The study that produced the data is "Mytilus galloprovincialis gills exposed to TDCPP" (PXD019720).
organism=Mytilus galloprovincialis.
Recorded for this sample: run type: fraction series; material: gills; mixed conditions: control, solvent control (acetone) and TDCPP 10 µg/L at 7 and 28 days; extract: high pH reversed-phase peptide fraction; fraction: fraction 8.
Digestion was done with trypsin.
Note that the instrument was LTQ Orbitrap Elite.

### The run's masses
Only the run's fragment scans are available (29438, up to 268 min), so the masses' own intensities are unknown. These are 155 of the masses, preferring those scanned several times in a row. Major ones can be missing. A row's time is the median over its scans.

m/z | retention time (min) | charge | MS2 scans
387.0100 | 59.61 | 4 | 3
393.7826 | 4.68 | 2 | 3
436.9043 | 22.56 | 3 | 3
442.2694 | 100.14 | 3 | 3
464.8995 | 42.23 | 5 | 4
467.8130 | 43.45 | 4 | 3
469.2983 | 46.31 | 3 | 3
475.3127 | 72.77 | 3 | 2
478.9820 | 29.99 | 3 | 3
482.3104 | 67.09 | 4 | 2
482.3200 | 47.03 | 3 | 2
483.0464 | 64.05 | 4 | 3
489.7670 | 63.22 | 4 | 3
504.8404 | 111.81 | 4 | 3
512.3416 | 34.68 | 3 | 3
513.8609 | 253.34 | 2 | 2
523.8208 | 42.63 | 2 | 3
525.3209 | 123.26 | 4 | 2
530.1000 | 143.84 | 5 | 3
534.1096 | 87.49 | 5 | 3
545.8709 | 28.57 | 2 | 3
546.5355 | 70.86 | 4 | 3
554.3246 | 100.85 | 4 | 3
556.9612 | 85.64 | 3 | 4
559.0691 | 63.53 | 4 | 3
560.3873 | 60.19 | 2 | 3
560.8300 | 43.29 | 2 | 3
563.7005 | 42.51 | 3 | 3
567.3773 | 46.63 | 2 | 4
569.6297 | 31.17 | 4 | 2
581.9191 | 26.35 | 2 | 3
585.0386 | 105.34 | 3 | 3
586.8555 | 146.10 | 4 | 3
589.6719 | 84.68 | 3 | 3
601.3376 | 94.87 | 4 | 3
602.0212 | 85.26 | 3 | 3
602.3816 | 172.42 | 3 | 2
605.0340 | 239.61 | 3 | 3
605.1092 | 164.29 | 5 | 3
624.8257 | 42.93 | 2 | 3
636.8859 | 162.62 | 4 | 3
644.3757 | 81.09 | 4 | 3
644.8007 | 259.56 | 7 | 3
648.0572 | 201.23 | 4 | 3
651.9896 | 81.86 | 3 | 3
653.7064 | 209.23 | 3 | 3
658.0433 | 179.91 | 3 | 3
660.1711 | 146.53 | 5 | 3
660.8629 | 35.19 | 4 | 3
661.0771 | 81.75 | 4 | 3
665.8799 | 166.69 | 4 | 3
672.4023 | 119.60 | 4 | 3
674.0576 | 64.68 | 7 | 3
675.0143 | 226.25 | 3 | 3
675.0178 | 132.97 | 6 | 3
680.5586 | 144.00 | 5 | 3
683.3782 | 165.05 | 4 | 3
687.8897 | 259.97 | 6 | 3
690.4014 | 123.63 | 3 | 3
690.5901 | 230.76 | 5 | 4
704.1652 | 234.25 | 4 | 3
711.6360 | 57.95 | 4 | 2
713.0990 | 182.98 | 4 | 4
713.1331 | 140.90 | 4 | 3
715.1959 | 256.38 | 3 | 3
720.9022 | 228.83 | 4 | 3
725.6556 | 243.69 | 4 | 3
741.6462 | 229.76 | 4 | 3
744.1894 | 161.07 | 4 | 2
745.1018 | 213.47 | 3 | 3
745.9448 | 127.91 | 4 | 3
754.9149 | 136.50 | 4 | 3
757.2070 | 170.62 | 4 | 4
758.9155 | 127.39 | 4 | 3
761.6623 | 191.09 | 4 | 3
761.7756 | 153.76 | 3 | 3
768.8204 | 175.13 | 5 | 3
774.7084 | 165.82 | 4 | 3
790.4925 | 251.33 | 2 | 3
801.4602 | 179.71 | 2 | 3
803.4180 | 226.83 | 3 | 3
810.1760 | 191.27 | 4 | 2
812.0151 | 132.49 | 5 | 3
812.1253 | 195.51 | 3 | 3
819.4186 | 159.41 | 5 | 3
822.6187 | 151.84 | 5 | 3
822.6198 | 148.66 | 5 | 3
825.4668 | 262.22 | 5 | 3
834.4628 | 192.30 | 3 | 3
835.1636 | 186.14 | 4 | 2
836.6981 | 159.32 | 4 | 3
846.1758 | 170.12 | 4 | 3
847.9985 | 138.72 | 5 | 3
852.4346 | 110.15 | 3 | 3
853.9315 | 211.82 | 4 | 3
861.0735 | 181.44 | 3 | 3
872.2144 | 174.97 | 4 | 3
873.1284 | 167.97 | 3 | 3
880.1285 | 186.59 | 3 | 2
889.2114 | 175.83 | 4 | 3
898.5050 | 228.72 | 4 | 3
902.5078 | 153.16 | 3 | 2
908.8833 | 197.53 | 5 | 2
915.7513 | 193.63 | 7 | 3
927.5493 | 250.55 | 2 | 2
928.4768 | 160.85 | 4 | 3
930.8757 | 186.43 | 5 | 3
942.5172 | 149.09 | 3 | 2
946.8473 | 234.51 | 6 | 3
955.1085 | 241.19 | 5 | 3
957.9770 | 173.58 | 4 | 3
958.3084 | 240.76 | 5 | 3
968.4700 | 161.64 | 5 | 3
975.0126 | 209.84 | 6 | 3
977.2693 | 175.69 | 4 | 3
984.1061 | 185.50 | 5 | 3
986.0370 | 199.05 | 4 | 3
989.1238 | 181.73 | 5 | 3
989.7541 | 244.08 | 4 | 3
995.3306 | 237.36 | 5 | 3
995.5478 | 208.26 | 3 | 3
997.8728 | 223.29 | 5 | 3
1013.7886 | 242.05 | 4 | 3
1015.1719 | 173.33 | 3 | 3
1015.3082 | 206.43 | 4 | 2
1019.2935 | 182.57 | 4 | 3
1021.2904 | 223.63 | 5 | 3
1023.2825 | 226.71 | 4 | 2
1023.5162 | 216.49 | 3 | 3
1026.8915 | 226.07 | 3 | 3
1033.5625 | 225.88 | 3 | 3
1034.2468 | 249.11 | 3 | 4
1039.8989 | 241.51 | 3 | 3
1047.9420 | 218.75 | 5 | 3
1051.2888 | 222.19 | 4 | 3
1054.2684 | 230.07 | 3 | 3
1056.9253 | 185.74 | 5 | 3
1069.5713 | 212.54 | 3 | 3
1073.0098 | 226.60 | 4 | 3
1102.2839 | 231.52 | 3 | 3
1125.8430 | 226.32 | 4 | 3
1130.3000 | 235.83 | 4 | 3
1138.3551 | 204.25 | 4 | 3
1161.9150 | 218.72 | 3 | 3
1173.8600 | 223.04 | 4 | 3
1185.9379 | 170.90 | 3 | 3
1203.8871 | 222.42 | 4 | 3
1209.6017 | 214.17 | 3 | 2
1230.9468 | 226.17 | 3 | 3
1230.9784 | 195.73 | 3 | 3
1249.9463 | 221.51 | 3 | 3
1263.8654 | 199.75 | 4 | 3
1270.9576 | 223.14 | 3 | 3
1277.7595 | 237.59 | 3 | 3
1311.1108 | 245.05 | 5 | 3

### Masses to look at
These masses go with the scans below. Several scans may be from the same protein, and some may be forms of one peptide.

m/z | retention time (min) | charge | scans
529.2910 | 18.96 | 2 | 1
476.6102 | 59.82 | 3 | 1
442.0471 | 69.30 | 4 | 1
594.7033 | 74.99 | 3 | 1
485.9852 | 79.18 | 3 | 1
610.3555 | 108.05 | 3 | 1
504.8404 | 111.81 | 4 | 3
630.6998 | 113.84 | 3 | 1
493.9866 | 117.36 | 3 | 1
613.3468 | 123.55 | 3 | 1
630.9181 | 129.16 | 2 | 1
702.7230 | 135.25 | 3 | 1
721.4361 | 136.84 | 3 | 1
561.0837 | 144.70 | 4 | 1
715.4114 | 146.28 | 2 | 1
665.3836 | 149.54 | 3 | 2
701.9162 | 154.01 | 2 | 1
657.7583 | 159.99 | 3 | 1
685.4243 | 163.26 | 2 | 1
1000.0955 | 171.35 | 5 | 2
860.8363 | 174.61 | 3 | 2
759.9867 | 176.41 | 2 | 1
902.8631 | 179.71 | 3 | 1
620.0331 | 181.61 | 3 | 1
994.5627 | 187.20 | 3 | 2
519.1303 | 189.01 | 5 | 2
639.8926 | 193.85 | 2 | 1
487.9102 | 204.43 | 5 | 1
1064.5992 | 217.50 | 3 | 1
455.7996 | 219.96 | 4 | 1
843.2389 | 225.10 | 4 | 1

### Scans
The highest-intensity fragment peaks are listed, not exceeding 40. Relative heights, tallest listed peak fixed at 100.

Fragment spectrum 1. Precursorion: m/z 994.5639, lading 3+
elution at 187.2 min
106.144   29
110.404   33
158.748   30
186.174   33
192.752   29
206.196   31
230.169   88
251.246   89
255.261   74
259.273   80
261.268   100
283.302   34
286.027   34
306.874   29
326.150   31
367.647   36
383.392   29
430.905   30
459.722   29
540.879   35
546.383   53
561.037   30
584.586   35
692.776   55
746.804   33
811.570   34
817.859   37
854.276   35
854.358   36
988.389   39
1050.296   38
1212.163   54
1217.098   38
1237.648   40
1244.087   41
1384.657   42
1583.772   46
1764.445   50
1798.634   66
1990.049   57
Candidates: not identified

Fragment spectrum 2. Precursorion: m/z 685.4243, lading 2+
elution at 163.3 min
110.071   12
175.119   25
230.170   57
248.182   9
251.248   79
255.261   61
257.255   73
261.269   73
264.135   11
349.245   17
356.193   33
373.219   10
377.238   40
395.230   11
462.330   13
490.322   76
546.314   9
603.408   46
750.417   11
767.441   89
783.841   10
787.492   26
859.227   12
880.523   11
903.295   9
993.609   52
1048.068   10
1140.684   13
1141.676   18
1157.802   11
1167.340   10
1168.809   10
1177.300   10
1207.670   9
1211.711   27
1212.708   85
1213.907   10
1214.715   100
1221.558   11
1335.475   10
Candidates:
* [+229.1629]-FLIPSPIPTR | 0.99
Source protein: CSD domain-containing protein (MGAL_10B093451, A0A8B6EPF3)
Fragment matches: 175.119 -> y1 | 230.170 -> whole tag | 349.245 -> a1 | 356.193 -> y3-NH3 | 373.219 -> y3 | 377.238 -> b1 | 395.230 -> int(IPSP) | 462.330 -> a2 | 490.322 -> b2 | 603.408 -> b3 | 750.417 -> y7-NH3 | 767.441 -> y7 | 787.492 -> b5 | 880.523 -> y8 | 993.609 -> y9

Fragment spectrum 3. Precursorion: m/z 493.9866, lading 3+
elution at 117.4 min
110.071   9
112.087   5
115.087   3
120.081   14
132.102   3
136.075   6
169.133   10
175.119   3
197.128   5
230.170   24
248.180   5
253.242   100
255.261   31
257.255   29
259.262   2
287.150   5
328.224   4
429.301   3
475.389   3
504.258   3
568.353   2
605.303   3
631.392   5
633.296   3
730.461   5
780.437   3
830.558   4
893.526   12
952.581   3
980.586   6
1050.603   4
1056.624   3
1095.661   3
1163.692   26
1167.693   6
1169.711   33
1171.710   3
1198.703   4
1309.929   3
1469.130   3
Candidates:
* [+229.1629]-K[+229.1629]YVFRPVI | 0.90
Source protein: Uncharacterized protein (MGAL_10B045147, A0A8B6DHD3)
Fragment matches: 112.087 -> Imm-R-NH3 | 120.081 -> Imm-F | 132.102 -> y1 | 136.075 -> Imm-Y | 230.170 -> whole tag | 328.224 -> y3 | 568.353 -> b5-NH3^2 | 631.392 -> y5 | 730.461 -> y6 | 893.526 -> y7

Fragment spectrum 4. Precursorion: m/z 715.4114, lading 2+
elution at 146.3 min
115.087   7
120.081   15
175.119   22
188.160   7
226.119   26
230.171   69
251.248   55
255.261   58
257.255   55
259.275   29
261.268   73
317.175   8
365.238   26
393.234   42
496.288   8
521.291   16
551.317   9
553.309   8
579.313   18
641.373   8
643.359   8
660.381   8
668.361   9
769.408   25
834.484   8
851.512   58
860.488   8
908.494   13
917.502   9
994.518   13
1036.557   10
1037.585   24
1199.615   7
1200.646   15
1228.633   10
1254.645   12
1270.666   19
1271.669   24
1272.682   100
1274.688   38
Candidates:
* [+229.1629]-YWPIAGPQIR | 0.99
Source protein: Beta-galactosidase (MGAL_10B036137, A0A8B6H449)
Fragment matches: 175.119 -> y1 | 226.119 -> int(AGP) | 230.171 -> whole tag | 365.238 -> a1 | 393.234 -> b1 | 496.288 -> y4-NH3 | 551.317 -> a2 | 553.309 -> y5-NH3 | 579.313 -> b2 | 641.373 -> y6 | 834.484 -> y8-NH3 | 851.512 -> y8 | 860.488 -> b5 | 917.502 -> b6 | 1037.585 -> y9
Likely interfering peptide: [+229.1629]-YQFTPQFLR [z=2] - 521.291 -> b2 | 660.381 -> y5 | 668.361 -> b3 | 769.408 -> b4 | 908.494 -> y7 | 994.518 -> b6 | 1036.557 -> y8

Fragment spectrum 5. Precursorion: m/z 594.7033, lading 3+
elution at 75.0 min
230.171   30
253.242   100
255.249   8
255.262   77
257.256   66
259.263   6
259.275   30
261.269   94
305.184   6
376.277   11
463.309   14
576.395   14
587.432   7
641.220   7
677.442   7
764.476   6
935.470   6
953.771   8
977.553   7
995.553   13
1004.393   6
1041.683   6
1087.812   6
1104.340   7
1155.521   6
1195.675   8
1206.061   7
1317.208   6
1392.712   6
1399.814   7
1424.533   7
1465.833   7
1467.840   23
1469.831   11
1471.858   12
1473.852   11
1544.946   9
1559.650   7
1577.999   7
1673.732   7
Candidates:
* [+229.1629]-K[+229.1629]SLSGSSTLSK[+229.1629] | 0.90
Source protein: VWFA domain-containing protein (MGAL_10B022924, A0A8B6HIP6)
Fragment matches: 230.171 -> whole tag | 376.277 -> y1 | 463.309 -> y2 | 576.395 -> y3 | 587.432 -> b1 | 677.442 -> y4 | 764.476 -> y5 | 977.553 -> y8-H2O | 995.553 -> y8 | 1195.675 -> y10

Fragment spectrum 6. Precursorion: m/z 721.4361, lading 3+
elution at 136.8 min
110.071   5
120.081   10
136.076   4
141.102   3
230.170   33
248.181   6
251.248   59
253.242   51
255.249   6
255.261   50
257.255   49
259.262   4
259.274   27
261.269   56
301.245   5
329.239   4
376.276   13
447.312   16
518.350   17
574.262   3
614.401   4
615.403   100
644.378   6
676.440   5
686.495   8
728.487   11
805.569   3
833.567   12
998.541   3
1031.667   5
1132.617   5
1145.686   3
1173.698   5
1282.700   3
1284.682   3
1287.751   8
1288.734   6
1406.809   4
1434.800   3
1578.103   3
Candidates:
* [+229.1629]-VK[+229.1629]FPENNFLPAAK[+229.1629] | 0.99
Source protein: DnaJ homolog subfamily A member 1 (MGAL_10B072769, A0A8B6BTV6)
Fragment matches: 120.081 -> Imm-F | 230.170 -> whole tag | 301.245 -> a1 | 329.239 -> b1 | 376.276 -> y1 | 447.312 -> y2 | 518.350 -> y3 | 615.403 -> y4 | 644.378 -> b7^2 | 686.495 -> b2 | 728.487 -> y5 | 805.569 -> a3 | 833.567 -> b3 | 1173.698 -> b6 | 1287.751 -> b7

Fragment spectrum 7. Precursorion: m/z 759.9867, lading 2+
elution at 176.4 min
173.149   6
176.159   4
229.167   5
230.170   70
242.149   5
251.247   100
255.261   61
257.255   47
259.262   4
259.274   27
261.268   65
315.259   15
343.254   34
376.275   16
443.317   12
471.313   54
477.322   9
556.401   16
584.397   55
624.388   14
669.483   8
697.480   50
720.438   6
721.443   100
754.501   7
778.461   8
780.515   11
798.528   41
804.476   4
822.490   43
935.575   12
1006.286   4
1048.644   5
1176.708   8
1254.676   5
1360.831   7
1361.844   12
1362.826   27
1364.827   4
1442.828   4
Candidates:
* [+229.1629]-LQLLTPFTK[+229.1629] | 0.99
Source protein: Aconitate hydratase, mitochondrial (MGAL_10B008954, A0A8B6CGZ3)
Fragment matches: 230.170 -> whole tag | 242.149 -> int(QL) | 315.259 -> a1 | 343.254 -> b1 | 376.275 -> y1 | 443.317 -> a2 | 471.313 -> b2 | 477.322 -> y2 | 556.401 -> a3 | 584.397 -> b3 | 624.388 -> y3 | 669.483 -> a4 | 697.480 -> b4 | 721.443 -> y4 | 780.515 -> b5-H2O | 798.528 -> b5 | 804.476 -> y5-H2O | 822.490 -> y5 | 935.575 -> y6 | 1176.708 -> y8

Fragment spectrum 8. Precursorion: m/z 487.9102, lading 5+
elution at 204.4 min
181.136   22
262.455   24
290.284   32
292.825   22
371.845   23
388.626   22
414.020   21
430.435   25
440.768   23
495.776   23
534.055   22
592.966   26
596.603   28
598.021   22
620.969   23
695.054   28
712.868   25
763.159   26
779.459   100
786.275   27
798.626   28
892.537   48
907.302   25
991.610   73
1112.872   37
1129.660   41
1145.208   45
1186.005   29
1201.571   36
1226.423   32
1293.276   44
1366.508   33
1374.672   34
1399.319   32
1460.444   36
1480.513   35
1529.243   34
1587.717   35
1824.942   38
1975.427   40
Candidates:
* [+229.1629]-HLLDALVLLINK[+229.1629]EEK[+229.1629] | 0.60
Source protein: Cofilin (MGAL_10B014486, A0A8B6CVU1), if the peptide is right
Fragment matches: 779.459 -> b5 | 892.537 -> b6 | 991.610 -> b7

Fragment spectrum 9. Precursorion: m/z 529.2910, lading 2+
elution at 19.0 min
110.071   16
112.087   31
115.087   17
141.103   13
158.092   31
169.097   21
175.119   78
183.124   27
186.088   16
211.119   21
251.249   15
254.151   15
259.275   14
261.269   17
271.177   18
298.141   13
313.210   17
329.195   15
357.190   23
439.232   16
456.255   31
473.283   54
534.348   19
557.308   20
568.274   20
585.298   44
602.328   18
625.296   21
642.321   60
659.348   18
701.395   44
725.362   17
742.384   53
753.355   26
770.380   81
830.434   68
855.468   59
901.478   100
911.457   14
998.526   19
Candidates:
* RAEVEGQLR | 0.99
Source protein: Rootletin (MGAL_10B000947, A0A8B6DRF6)
Fragment matches: 112.087 -> Imm-R-NH3 | 158.092 -> y1-NH3 | 175.119 -> y1 | 186.088 -> int(GQ) | 211.119 -> b2-NH3 | 271.177 -> y2-NH3 | 329.195 -> a3 | 357.190 -> b3 | 439.232 -> b4-NH3 | 456.255 -> b4 | 473.283 -> y4 | 557.308 -> a5 | 568.274 -> b5-NH3 | 585.298 -> b5 | 602.328 -> y5 | 625.296 -> b6-NH3 | 642.321 -> b6 | 701.395 -> y6 | 742.384 -> a7 | 753.355 -> b7-NH3 | 770.380 -> b7 | 830.434 -> y7 | 901.478 -> y8

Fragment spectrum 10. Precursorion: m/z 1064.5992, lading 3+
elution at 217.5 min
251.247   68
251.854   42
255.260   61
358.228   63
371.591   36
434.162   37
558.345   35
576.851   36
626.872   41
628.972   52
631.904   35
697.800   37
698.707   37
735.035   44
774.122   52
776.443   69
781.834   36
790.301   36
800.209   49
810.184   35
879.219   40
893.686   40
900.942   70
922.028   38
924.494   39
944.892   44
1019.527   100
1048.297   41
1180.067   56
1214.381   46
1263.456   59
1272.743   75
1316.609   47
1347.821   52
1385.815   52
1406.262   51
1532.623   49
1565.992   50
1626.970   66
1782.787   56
Candidates:
* [+229.1629]-QLSFAENFALSGAAAVISK[+229.1629]TAAAPIER | 0.90
Source protein: ADP/ATP translocase (MGAL_10B012675, A0A8B6GV47)
Fragment matches: 358.228 -> b1 | 558.345 -> b3 | 776.443 -> b5 | 1019.527 -> b7 | 1272.743 -> y10 | 1385.815 -> y11 | 1626.970 -> y14

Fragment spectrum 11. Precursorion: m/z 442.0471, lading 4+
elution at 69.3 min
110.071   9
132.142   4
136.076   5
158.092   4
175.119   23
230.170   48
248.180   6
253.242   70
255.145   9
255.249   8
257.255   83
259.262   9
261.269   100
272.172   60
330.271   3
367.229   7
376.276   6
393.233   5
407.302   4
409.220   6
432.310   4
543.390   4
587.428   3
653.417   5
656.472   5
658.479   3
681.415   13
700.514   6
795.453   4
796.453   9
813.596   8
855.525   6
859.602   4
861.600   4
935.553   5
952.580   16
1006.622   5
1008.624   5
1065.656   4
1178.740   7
Candidates:
* [+229.1629]-K[+229.1629]ILPPK[+229.1629]EPR | 0.99
Source protein: Cofilin (MGAL_10B014486, A0A8B6CVU1)
Fragment matches: 158.092 -> y1-NH3 | 175.119 -> y1 | 230.170 -> whole tag | 255.145 -> y2-NH3 | 272.172 -> y2 | 407.302 -> b3^2 | 587.428 -> b1 | 681.415 -> int(PPK[+229.1629]E) | 700.514 -> b2 | 813.596 -> b3 | 855.525 -> y5 | 935.553 -> y6-NH3 | 952.580 -> y6 | 1065.656 -> y7 | 1178.740 -> y8

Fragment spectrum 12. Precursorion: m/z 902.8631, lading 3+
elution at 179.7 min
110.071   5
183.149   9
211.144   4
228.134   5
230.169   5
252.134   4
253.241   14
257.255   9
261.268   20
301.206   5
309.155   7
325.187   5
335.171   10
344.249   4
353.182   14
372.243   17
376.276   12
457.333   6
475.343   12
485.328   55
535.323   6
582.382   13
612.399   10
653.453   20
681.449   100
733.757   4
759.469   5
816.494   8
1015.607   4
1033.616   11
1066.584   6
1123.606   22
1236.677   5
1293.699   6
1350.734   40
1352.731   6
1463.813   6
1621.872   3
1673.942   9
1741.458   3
Candidates:
* [+229.1629]-AALPVPPGTPIIGGLGYSGFHVK[+229.1629] | 0.99
Source protein: Uncharacterized protein (MGAL_10B045147, A0A8B6DHD3)
Fragment matches: 110.071 -> Imm-H | 183.149 -> int(LP-CO) | 211.144 -> int(LP) | 228.134 -> int(IGG) | 230.169 -> whole tag | 252.134 -> int(PPG) | 301.206 -> b1 | 344.249 -> a2 | 353.182 -> int(PPGT) | 372.243 -> b2 | 376.276 -> y1 | 457.333 -> a3 | 475.343 -> y2 | 485.328 -> b3 | 582.382 -> b4 | 612.399 -> y3 | 653.453 -> a5 | 681.449 -> b5 | 759.469 -> y4 | 816.494 -> y5 | 1015.607 -> b9-H2O | 1033.616 -> b9 | 1066.584 -> y7 | 1123.606 -> y8 | 1236.677 -> y9 | 1293.699 -> y10 | 1350.734 -> y11 | 1463.813 -> y12 | 1673.942 -> y14

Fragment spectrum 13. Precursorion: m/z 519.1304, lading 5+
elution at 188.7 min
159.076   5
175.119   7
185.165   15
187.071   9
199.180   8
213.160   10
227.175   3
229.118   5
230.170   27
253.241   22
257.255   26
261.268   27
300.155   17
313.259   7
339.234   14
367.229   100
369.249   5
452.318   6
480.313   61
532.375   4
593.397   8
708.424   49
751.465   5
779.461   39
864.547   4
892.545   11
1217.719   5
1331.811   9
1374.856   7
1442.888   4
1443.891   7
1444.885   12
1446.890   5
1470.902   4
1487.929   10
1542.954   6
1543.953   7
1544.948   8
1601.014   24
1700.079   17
Candidates:
* [+229.1629]-HLLDALVLLINK[+229.1629]EEK[+229.1629]R | 0.99
Source protein: Cofilin (MGAL_10B014486, A0A8B6CVU1)
Fragment matches: 159.076 -> int(DA-CO) | 175.119 -> y1 | 185.165 -> int(LV-CO) | 187.071 -> int(DA) | 199.180 -> int(LL-CO) | 213.160 -> int(LV) | 227.175 -> int(LL) | 229.118 -> int(LD) | 230.170 -> whole tag | 300.155 -> int(LDA) | 339.234 -> a1 | 367.229 -> b1 | 452.318 -> a2 | 480.313 -> b2 | 532.375 -> y2 | 593.397 -> b3 | 708.424 -> b4 | 751.465 -> a5 | 779.461 -> b5 | 864.547 -> parent^3 | 892.545 -> b6 | 1374.856 -> y7 | 1470.902 -> y8-NH3 | 1487.929 -> y8 | 1601.014 -> y9 | 1700.079 -> y10

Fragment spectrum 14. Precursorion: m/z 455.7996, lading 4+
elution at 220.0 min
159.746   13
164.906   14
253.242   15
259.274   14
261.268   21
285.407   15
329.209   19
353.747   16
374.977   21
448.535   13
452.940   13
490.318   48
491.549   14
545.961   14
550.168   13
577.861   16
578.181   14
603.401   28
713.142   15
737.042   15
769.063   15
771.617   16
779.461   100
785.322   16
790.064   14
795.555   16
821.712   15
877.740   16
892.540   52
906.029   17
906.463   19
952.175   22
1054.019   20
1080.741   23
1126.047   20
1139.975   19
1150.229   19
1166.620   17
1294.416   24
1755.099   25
Compared with scan 13, the neutral mass is about 771.45 Da lighter. Recurring here: scan 13's b5 and b6. Moved by the same mass: that scan's y7 to 603.401 (y3 here).
Candidates:
* [+229.1629]-HLLDALVLLINK[+229.1629] | 0.90
Source protein: Cofilin (MGAL_10B014486, A0A8B6CVU1)
Fragment matches: 490.318 -> y2 | 603.401 -> y3 | 779.461 -> b5 | 892.540 -> b6

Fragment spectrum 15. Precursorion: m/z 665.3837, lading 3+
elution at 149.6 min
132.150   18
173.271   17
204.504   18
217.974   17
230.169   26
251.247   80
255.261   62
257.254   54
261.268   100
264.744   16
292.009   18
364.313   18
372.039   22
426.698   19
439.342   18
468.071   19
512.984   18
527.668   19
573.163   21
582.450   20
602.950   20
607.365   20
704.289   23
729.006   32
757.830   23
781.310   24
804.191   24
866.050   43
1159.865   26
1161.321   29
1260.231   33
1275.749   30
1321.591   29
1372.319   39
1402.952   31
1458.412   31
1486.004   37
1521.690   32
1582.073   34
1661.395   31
Candidates: not identified

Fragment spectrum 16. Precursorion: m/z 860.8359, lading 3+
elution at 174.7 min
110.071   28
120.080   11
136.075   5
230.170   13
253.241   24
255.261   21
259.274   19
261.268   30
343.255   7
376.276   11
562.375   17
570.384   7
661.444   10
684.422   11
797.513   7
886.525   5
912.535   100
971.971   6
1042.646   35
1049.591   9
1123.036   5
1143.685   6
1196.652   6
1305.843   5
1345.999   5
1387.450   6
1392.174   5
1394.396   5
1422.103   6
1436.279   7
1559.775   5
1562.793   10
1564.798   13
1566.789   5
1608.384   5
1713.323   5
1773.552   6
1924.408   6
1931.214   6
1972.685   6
Candidates:
* [+229.1629]-LLNNLDHFQITPQGVVSVK[+229.1629] | 0.99
Source protein: Protocadherin Fat 4 (MGAL_10B063064, A0A8B6DLH2)
Fragment matches: 110.071 -> Imm-H | 120.080 -> Imm-F | 230.170 -> whole tag | 343.255 -> b1 | 376.276 -> y1 | 562.375 -> y3 | 570.384 -> b3 | 661.444 -> y4 | 684.422 -> b4 | 797.513 -> b5 | 912.535 -> b6 | 1042.646 -> y8 | 1049.591 -> b7 | 1143.685 -> y9 | 1196.652 -> b8

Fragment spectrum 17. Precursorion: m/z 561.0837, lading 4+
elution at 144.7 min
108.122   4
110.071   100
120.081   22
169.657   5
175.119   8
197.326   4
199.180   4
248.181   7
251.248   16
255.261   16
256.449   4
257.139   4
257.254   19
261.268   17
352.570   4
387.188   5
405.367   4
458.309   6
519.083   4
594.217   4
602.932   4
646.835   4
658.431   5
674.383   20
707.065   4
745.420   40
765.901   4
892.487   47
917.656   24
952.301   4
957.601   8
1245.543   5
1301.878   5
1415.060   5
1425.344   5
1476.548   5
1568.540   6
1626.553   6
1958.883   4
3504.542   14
Candidates:
* [+229.1629]-K[+229.1629]ADAILAAHFASEVALR | 0.90
Source protein: Peptidase M24 domain-containing protein (MGAL_10B088931, A0A8B6DFV3)
Fragment matches: 110.071 -> Imm-H | 120.081 -> Imm-F | 175.119 -> y1 | 387.188 -> int(ASEV) | 458.309 -> y4 | 674.383 -> y6 | 745.420 -> y7 | 892.487 -> y8

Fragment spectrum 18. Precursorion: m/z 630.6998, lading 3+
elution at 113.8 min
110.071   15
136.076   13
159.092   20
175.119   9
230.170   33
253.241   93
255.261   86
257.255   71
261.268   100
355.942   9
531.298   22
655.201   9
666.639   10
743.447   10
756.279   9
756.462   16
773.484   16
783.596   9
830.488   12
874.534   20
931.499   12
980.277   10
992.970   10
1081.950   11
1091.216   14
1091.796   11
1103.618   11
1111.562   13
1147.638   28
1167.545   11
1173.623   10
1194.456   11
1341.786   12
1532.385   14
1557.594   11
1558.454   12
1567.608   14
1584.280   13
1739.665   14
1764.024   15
Candidates:
* [+229.1629]-ATEVLSWTPGSK[+229.1629]R | 0.99
Source protein: VWFA domain-containing protein (MGAL_10B022924, A0A8B6HIP6)
Fragment matches: 159.092 -> Imm-W | 175.119 -> y1 | 230.170 -> whole tag | 531.298 -> b3 | 743.447 -> b5 | 756.462 -> y5-NH3 | 773.484 -> y5 | 830.488 -> b6 | 874.534 -> y6 | 1147.638 -> y8 | 1341.786 -> y10-H2O

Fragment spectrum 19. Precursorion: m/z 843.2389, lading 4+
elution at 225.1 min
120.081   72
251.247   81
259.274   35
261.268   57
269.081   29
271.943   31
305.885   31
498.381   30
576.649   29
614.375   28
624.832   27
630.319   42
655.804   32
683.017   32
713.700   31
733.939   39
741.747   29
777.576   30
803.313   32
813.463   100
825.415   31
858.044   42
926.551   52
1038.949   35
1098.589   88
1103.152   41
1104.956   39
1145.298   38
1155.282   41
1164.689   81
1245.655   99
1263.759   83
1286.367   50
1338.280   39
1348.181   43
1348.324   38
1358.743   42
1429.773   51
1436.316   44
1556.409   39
Candidates:
* [+229.1629]-VDLGAQIDGFIAVAAHTVVVGASTDK[+229.1629]K[+229.1629] | 0.90
Source protein: Peptidase M24 domain-containing protein (MGAL_10B088931, A0A8B6DFV3)
Fragment matches: 120.081 -> Imm-F | 614.375 -> b4 | 813.463 -> b6 | 926.551 -> b7 | 1098.589 -> b9 | 1164.689 -> y7 | 1245.655 -> b10 | 1263.759 -> y8 | 1358.743 -> b11 | 1429.773 -> b12

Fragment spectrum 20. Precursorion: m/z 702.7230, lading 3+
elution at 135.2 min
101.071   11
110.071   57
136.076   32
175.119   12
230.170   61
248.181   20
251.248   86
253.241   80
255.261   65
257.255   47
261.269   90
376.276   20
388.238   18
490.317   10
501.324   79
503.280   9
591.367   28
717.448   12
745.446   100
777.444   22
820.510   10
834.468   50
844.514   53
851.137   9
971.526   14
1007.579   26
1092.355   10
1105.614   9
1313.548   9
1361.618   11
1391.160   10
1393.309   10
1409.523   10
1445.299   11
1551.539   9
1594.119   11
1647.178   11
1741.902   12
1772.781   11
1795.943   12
Candidates:
* [+229.1629]-ASLPFVYQHGWTNK[+229.1629] | 0.99
Source protein: Ubiquinone biosynthesis protein (MGAL_10B028288, A0A8B6CAT7)
Fragment matches: 101.071 -> Imm-Q | 110.071 -> Imm-H | 136.076 -> Imm-Y | 230.170 -> whole tag | 376.276 -> y1 | 388.238 -> b2 | 490.317 -> y2 | 501.324 -> b3 | 591.367 -> y3 | 717.448 -> a5 | 745.446 -> b5 | 777.444 -> y4 | 834.468 -> y5 | 844.514 -> b6 | 971.526 -> y6 | 1007.579 -> b7

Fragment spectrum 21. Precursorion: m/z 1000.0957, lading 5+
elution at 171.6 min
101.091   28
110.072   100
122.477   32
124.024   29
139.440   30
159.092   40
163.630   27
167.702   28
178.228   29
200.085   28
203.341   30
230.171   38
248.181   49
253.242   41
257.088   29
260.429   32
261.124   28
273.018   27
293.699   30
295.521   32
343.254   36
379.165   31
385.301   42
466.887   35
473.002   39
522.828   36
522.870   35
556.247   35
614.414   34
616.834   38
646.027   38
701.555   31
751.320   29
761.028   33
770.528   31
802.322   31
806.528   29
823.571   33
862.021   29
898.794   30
Candidates: no reliable match

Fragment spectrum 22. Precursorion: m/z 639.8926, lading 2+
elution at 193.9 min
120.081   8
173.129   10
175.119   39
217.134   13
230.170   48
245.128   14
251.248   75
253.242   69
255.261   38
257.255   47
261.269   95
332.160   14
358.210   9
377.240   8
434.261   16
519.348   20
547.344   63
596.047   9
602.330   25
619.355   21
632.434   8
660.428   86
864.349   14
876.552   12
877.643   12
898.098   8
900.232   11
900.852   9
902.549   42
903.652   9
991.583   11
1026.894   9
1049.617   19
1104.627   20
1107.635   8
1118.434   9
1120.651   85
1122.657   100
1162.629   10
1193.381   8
Candidates:
* [+229.1629]-FGLLPFSLR | 0.99
Source protein: Peptidase M24 domain-containing protein (MGAL_10B088931, A0A8B6DFV3)
Fragment matches: 120.081 -> Imm-F | 175.119 -> y1 | 230.170 -> whole tag | 332.160 -> int(PFS) | 358.210 -> y3-NH3 | 377.240 -> b1 | 434.261 -> b2 | 519.348 -> a3 | 547.344 -> b3 | 602.330 -> y5-NH3 | 619.355 -> y5 | 632.434 -> a4 | 660.428 -> b4 | 902.549 -> y8 | 991.583 -> b7

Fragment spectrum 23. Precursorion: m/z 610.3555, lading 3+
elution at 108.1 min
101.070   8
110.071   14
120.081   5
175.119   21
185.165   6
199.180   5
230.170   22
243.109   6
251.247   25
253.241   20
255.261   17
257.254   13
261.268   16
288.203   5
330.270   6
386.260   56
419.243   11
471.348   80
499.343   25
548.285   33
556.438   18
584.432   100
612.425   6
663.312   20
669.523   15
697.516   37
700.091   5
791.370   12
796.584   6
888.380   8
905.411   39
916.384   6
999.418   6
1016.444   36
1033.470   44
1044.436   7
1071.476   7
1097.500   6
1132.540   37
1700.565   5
Candidates:
* IK[+229.1629]LLVQNQDEMLR | 0.99
Source protein: ADP/ATP translocase (MGAL_10B012675, A0A8B6GV47)
Fragment matches: 101.070 -> Imm-Q | 175.119 -> y1 | 230.170 -> whole tag | 243.109 -> int(QN) | 288.203 -> y2 | 419.243 -> y3 | 471.348 -> b2 | 548.285 -> y4 | 556.438 -> a3 | 584.432 -> b3 | 663.312 -> y5 | 669.523 -> a4 | 697.516 -> b4 | 791.370 -> y6 | 796.584 -> b5 | 888.380 -> y7-NH3 | 905.411 -> y7 | 1016.444 -> y8-NH3 | 1033.470 -> y8 | 1132.540 -> y9

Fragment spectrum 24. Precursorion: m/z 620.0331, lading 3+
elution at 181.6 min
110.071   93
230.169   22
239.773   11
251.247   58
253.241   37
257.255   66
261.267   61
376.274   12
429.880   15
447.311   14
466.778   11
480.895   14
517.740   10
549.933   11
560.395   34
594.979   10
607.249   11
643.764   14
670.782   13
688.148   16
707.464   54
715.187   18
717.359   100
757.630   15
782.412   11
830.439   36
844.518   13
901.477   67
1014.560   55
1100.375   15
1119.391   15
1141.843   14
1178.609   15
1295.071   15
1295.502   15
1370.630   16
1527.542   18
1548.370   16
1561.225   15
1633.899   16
Candidates:
* [+229.1629]-DAVSDLALHFLAK[+229.1629] | 0.99
Source protein: T-complex protein 1 subunit delta (MGAL_10B055591, A0A8B6FRQ3)
Fragment matches: 110.071 -> Imm-H | 230.169 -> whole tag | 376.274 -> y1 | 447.311 -> y2 | 560.395 -> y3 | 707.464 -> y4 | 717.359 -> b5 | 830.439 -> b6 | 844.518 -> y5 | 901.477 -> b7 | 1014.560 -> b8

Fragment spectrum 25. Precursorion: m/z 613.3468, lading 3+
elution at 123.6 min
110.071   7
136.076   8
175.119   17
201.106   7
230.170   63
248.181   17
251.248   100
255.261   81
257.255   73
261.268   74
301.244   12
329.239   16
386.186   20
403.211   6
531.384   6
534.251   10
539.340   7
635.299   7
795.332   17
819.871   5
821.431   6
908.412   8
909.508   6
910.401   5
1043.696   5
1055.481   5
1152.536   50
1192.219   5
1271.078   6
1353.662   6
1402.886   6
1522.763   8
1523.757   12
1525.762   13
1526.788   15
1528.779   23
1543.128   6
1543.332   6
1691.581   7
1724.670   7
Candidates:
* [+229.1629]-VK[+229.1629]PFIC[+57.0215]TMPMR | 0.99
Source protein: CFA20 domain-containing protein (MGAL_10B003809, A0A8B6G720)
Fragment matches: 175.119 -> y1 | 230.170 -> whole tag | 301.244 -> a1 | 329.239 -> b1 | 386.186 -> y3-NH3 | 403.211 -> y3 | 534.251 -> y4 | 635.299 -> y5 | 795.332 -> y6 | 908.412 -> y7 | 1043.696 -> b5 | 1055.481 -> y8 | 1152.536 -> y9

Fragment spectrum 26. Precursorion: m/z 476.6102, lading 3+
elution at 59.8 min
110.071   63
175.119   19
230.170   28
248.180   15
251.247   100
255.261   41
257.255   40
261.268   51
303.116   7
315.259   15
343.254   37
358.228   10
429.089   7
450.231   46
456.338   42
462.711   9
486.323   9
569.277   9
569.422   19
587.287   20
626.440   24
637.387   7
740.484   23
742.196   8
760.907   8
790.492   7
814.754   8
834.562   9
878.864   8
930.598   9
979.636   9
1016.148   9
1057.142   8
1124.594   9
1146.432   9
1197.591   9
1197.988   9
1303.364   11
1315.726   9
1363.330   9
Candidates:
* [+229.1629]-ILIGNTHSTSR | 0.99
Source protein: Uncharacterized protein (MGAL_10B049195, A0A8B6EL37)
Fragment matches: 110.071 -> Imm-H | 175.119 -> y1 | 230.170 -> whole tag | 315.259 -> a1 | 343.254 -> b1 | 450.231 -> y4 | 456.338 -> b2 | 569.277 -> y5-H2O | 569.422 -> b3 | 587.287 -> y5 | 626.440 -> b4 | 740.484 -> b5

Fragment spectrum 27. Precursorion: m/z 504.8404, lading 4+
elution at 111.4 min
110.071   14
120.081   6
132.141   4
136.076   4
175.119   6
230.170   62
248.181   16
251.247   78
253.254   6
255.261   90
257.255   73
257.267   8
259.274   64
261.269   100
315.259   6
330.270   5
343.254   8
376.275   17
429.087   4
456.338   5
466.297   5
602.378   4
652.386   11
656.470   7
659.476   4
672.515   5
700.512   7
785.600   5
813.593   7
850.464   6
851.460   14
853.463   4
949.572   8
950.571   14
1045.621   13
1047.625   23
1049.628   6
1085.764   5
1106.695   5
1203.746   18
Candidates:
* [+229.1629]-IK[+229.1629]IPPK[+229.1629]FEK[+229.1629] | 0.90
Source protein: CSD domain-containing protein (MGAL_10B093451, A0A8B6EPF3)
Fragment matches: 120.081 -> Imm-F | 230.170 -> whole tag | 315.259 -> a1 | 343.254 -> b1 | 376.275 -> y1 | 602.378 -> y6^2 | 652.386 -> y3 | 672.515 -> a2 | 700.512 -> b2 | 785.600 -> a3 | 813.593 -> b3 | 1106.695 -> y5 | 1203.746 -> y6

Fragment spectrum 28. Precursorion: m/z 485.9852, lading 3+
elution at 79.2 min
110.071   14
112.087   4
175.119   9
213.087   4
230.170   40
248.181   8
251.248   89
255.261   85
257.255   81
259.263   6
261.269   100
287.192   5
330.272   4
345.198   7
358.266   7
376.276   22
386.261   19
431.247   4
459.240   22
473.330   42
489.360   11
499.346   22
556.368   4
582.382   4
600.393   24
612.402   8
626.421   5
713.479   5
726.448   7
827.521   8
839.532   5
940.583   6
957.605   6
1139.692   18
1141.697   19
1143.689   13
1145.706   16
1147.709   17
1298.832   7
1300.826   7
Candidates:
* [+229.1629]-GVITLNRPK[+229.1629] | 0.99
Source protein: 3-hydroxyisobutyryl-CoA hydrolase, mitochondrial (MGAL_10B003007, A0A8B6DLS0)
Fragment matches: 112.087 -> Imm-R-NH3 | 230.170 -> whole tag | 287.192 -> b1 | 358.266 -> a2 | 376.276 -> y1 | 386.261 -> b2 | 473.330 -> y2 | 499.346 -> b3 | 582.382 -> b4-H2O | 600.393 -> b4 | 612.402 -> y3-NH3 | 713.479 -> b5 | 726.448 -> y4-NH3 | 827.521 -> b6 | 839.532 -> y5-NH3 | 940.583 -> y6-NH3 | 957.605 -> y6

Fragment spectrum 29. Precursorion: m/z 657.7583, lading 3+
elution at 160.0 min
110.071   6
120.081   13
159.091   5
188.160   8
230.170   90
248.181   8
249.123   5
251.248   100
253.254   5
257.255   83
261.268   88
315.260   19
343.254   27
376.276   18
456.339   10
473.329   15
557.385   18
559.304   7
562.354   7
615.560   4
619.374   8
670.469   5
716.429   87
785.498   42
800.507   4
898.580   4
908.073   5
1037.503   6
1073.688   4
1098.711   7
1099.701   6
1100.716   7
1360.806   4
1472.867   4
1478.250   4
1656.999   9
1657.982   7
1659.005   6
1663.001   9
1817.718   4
Candidates:
* [+229.1629]-ILTIDIK[+229.1629]PGWK[+229.1629] | 0.99
Source protein: DnaJ homolog subfamily B member 5 (MGAL_10B077170, A0A8B6FT00)
Fragment matches: 159.091 -> Imm-W | 230.170 -> whole tag | 315.260 -> a1 | 343.254 -> b1 | 376.276 -> y1 | 456.339 -> b2 | 557.385 -> b3 | 562.354 -> y2 | 619.374 -> y3 | 670.469 -> b4 | 716.429 -> y4 | 785.498 -> b5 | 898.580 -> b6 | 1073.688 -> y5

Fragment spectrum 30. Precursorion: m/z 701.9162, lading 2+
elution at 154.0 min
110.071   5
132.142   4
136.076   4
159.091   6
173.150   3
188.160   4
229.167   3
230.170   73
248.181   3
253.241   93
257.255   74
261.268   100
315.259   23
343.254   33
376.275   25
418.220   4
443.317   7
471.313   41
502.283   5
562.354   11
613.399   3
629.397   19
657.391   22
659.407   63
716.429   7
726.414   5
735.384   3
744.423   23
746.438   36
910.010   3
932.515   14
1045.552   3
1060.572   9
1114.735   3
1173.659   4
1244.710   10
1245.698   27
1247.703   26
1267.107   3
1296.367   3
Candidates:
* [+229.1629]-LQWSPWK[+229.1629] | 0.99
Source protein: VWFA domain-containing protein (MGAL_10B022924, A0A8B6HIP6)
Fragment matches: 159.091 -> Imm-W | 230.170 -> whole tag | 315.259 -> a1 | 343.254 -> b1 | 376.275 -> y1 | 443.317 -> a2 | 471.313 -> b2 | 562.354 -> y2 | 629.397 -> a3 | 657.391 -> b3 | 659.407 -> y3 | 716.429 -> a4 | 726.414 -> b4-H2O | 744.423 -> b4 | 746.438 -> y4 | 932.515 -> y5 | 1060.572 -> y6

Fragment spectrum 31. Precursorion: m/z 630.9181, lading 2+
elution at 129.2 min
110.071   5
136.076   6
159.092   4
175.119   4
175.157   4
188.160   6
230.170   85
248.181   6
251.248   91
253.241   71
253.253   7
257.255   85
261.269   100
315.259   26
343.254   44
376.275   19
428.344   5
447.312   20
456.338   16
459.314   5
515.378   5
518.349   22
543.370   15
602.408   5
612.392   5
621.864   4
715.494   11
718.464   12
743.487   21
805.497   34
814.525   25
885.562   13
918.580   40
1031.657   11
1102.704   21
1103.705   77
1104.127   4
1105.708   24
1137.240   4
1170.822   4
Candidates:
* [+229.1629]-LLSSIAAK[+229.1629] | 0.99
Source protein: Dolichyl-diphosphooligosaccharide--protein glycosyltransferase subunit 2 (MGAL_10B046486, A0A8B6DX16)
Fragment matches: 230.170 -> whole tag | 315.259 -> a1 | 343.254 -> b1 | 376.275 -> y1 | 428.344 -> a2 | 447.312 -> y2 | 456.338 -> b2 | 515.378 -> a3 | 518.349 -> y3 | 543.370 -> b3 | 612.392 -> b4-H2O | 715.494 -> a5 | 718.464 -> y5 | 743.487 -> b5 | 805.497 -> y6 | 814.525 -> b6 | 885.562 -> b7 | 918.580 -> y7

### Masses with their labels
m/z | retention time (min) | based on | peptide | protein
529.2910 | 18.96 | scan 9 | RAEVEGQLR | Rootletin (A0A8B6DRF6)
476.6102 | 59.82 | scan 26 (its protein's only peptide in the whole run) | [+229.1629]-ILIGNTHSTSR | Uncharacterized protein (A0A8B6EL37) (rests on one peptide)
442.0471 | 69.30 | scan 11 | [+229.1629]-K[+229.1629]ILPPK[+229.1629]EPR | Cofilin (A0A8B6CVU1)
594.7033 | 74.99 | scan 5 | [+229.1629]-K[+229.1629]SLSGSSTLSK[+229.1629] | VWFA domain-containing protein (A0A8B6HIP6)
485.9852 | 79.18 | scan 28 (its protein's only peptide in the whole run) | [+229.1629]-GVITLNRPK[+229.1629] | 3-hydroxyisobutyryl-CoA hydrolase, mitochondrial (A0A8B6DLS0) (rests on one peptide)
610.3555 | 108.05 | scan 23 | IK[+229.1629]LLVQNQDEMLR | ADP/ATP translocase (A0A8B6GV47)
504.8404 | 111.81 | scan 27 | [+229.1629]-IK[+229.1629]IPPK[+229.1629]FEK[+229.1629] | CSD domain-containing protein (A0A8B6EPF3)
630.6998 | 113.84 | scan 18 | [+229.1629]-ATEVLSWTPGSK[+229.1629]R | VWFA domain-containing protein (A0A8B6HIP6)
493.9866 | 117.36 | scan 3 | [+229.1629]-K[+229.1629]YVFRPVI | Uncharacterized protein (A0A8B6DHD3)
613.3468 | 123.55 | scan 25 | [+229.1629]-VK[+229.1629]PFIC[+57.0215]TMPMR | CFA20 domain-containing protein (A0A8B6G720)
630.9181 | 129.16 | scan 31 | [+229.1629]-LLSSIAAK[+229.1629] | Dolichyl-diphosphooligosaccharide--protein glycosyltransferase subunit 2 (A0A8B6DX16)
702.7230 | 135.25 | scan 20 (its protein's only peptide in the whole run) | [+229.1629]-ASLPFVYQHGWTNK[+229.1629] | Ubiquinone biosynthesis protein (A0A8B6CAT7) (rests on one peptide)
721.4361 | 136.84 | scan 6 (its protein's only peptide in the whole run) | [+229.1629]-VK[+229.1629]FPENNFLPAAK[+229.1629] | DnaJ homolog subfamily A member 1 (A0A8B6BTV6) (rests on one peptide)
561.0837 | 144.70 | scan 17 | [+229.1629]-K[+229.1629]ADAILAAHFASEVALR | Peptidase M24 domain-containing protein (A0A8B6DFV3)
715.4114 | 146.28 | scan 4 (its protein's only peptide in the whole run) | [+229.1629]-YWPIAGPQIR | Beta-galactosidase (A0A8B6H449) (rests on one peptide)
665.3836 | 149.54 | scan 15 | unassigned | -
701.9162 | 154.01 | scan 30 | [+229.1629]-LQWSPWK[+229.1629] | VWFA domain-containing protein (A0A8B6HIP6)
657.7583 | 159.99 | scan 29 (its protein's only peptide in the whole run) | [+229.1629]-ILTIDIK[+229.1629]PGWK[+229.1629] | DnaJ homolog subfamily B member 5 (A0A8B6FT00) (rests on one peptide)
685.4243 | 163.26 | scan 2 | [+229.1629]-FLIPSPIPTR | CSD domain-containing protein (A0A8B6EPF3)
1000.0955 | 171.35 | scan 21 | unassigned | -
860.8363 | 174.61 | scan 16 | [+229.1629]-LLNNLDHFQITPQGVVSVK[+229.1629] | Protocadherin Fat 4 (A0A8B6DLH2)
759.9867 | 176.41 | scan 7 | [+229.1629]-LQLLTPFTK[+229.1629] | Aconitate hydratase, mitochondrial (A0A8B6CGZ3)
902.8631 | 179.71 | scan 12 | [+229.1629]-AALPVPPGTPIIGGLGYSGFHVK[+229.1629] | Uncharacterized protein (A0A8B6DHD3)
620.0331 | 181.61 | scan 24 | [+229.1629]-DAVSDLALHFLAK[+229.1629] | T-complex protein 1 subunit delta (A0A8B6FRQ3)
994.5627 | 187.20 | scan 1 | unassigned | -
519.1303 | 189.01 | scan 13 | [+229.1629]-HLLDALVLLINK[+229.1629]EEK[+229.1629]R | Cofilin (A0A8B6CVU1)
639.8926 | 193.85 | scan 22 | [+229.1629]-FGLLPFSLR | Peptidase M24 domain-containing protein (A0A8B6DFV3)
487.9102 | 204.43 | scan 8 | [+229.1629]-HLLDALVLLINK[+229.1629]EEK[+229.1629] (uncertain) | Cofilin (A0A8B6CVU1), if the peptide is right
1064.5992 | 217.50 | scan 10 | [+229.1629]-QLSFAENFALSGAAAVISK[+229.1629]TAAAPIER | ADP/ATP translocase (A0A8B6GV47)
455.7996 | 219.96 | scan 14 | [+229.1629]-HLLDALVLLINK[+229.1629] | Cofilin (A0A8B6CVU1)
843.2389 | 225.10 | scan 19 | [+229.1629]-VDLGAQIDGFIAVAAHTVVVGASTDK[+229.1629]K[+229.1629] | Peptidase M24 domain-containing protein (A0A8B6DFV3)

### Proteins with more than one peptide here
- Scans 2 and 27: 2 peptides of CSD domain-containing protein (MGAL_10B093451, A0A8B6EPF3). These scans cover residues 26-35 and 101-109 of its 142 residues.
- Scans 3 and 12: 2 peptides of Uncharacterized protein (MGAL_10B045147, A0A8B6DHD3). These scans cover residues 33-55 and 91-98 of its 98 residues.
- Scans 5, 18 and 30: 3 peptides of VWFA domain-containing protein (MGAL_10B022924, A0A8B6HIP6). These scans cover residues 151-161, 279-291 and 548-554 of its 691 residues.
- Scans 10 and 23: 2 peptides of ADP/ATP translocase (MGAL_10B012675, A0A8B6GV47). These scans cover residues 4-43 of its 303 residues.
- Scans 11, 13 and 14: 3 peptides of Cofilin (MGAL_10B014486, A0A8B6CVU1). These scans cover residues 28-43 and 63-71 of its 146 residues. Scan 8 may belong here too.
- Scans 17, 19 and 22: 3 peptides of Peptidase M24 domain-containing protein (MGAL_10B088931, A0A8B6DFV3). These scans cover residues 107-133, 138-154 and 271-279 of its 387 residues.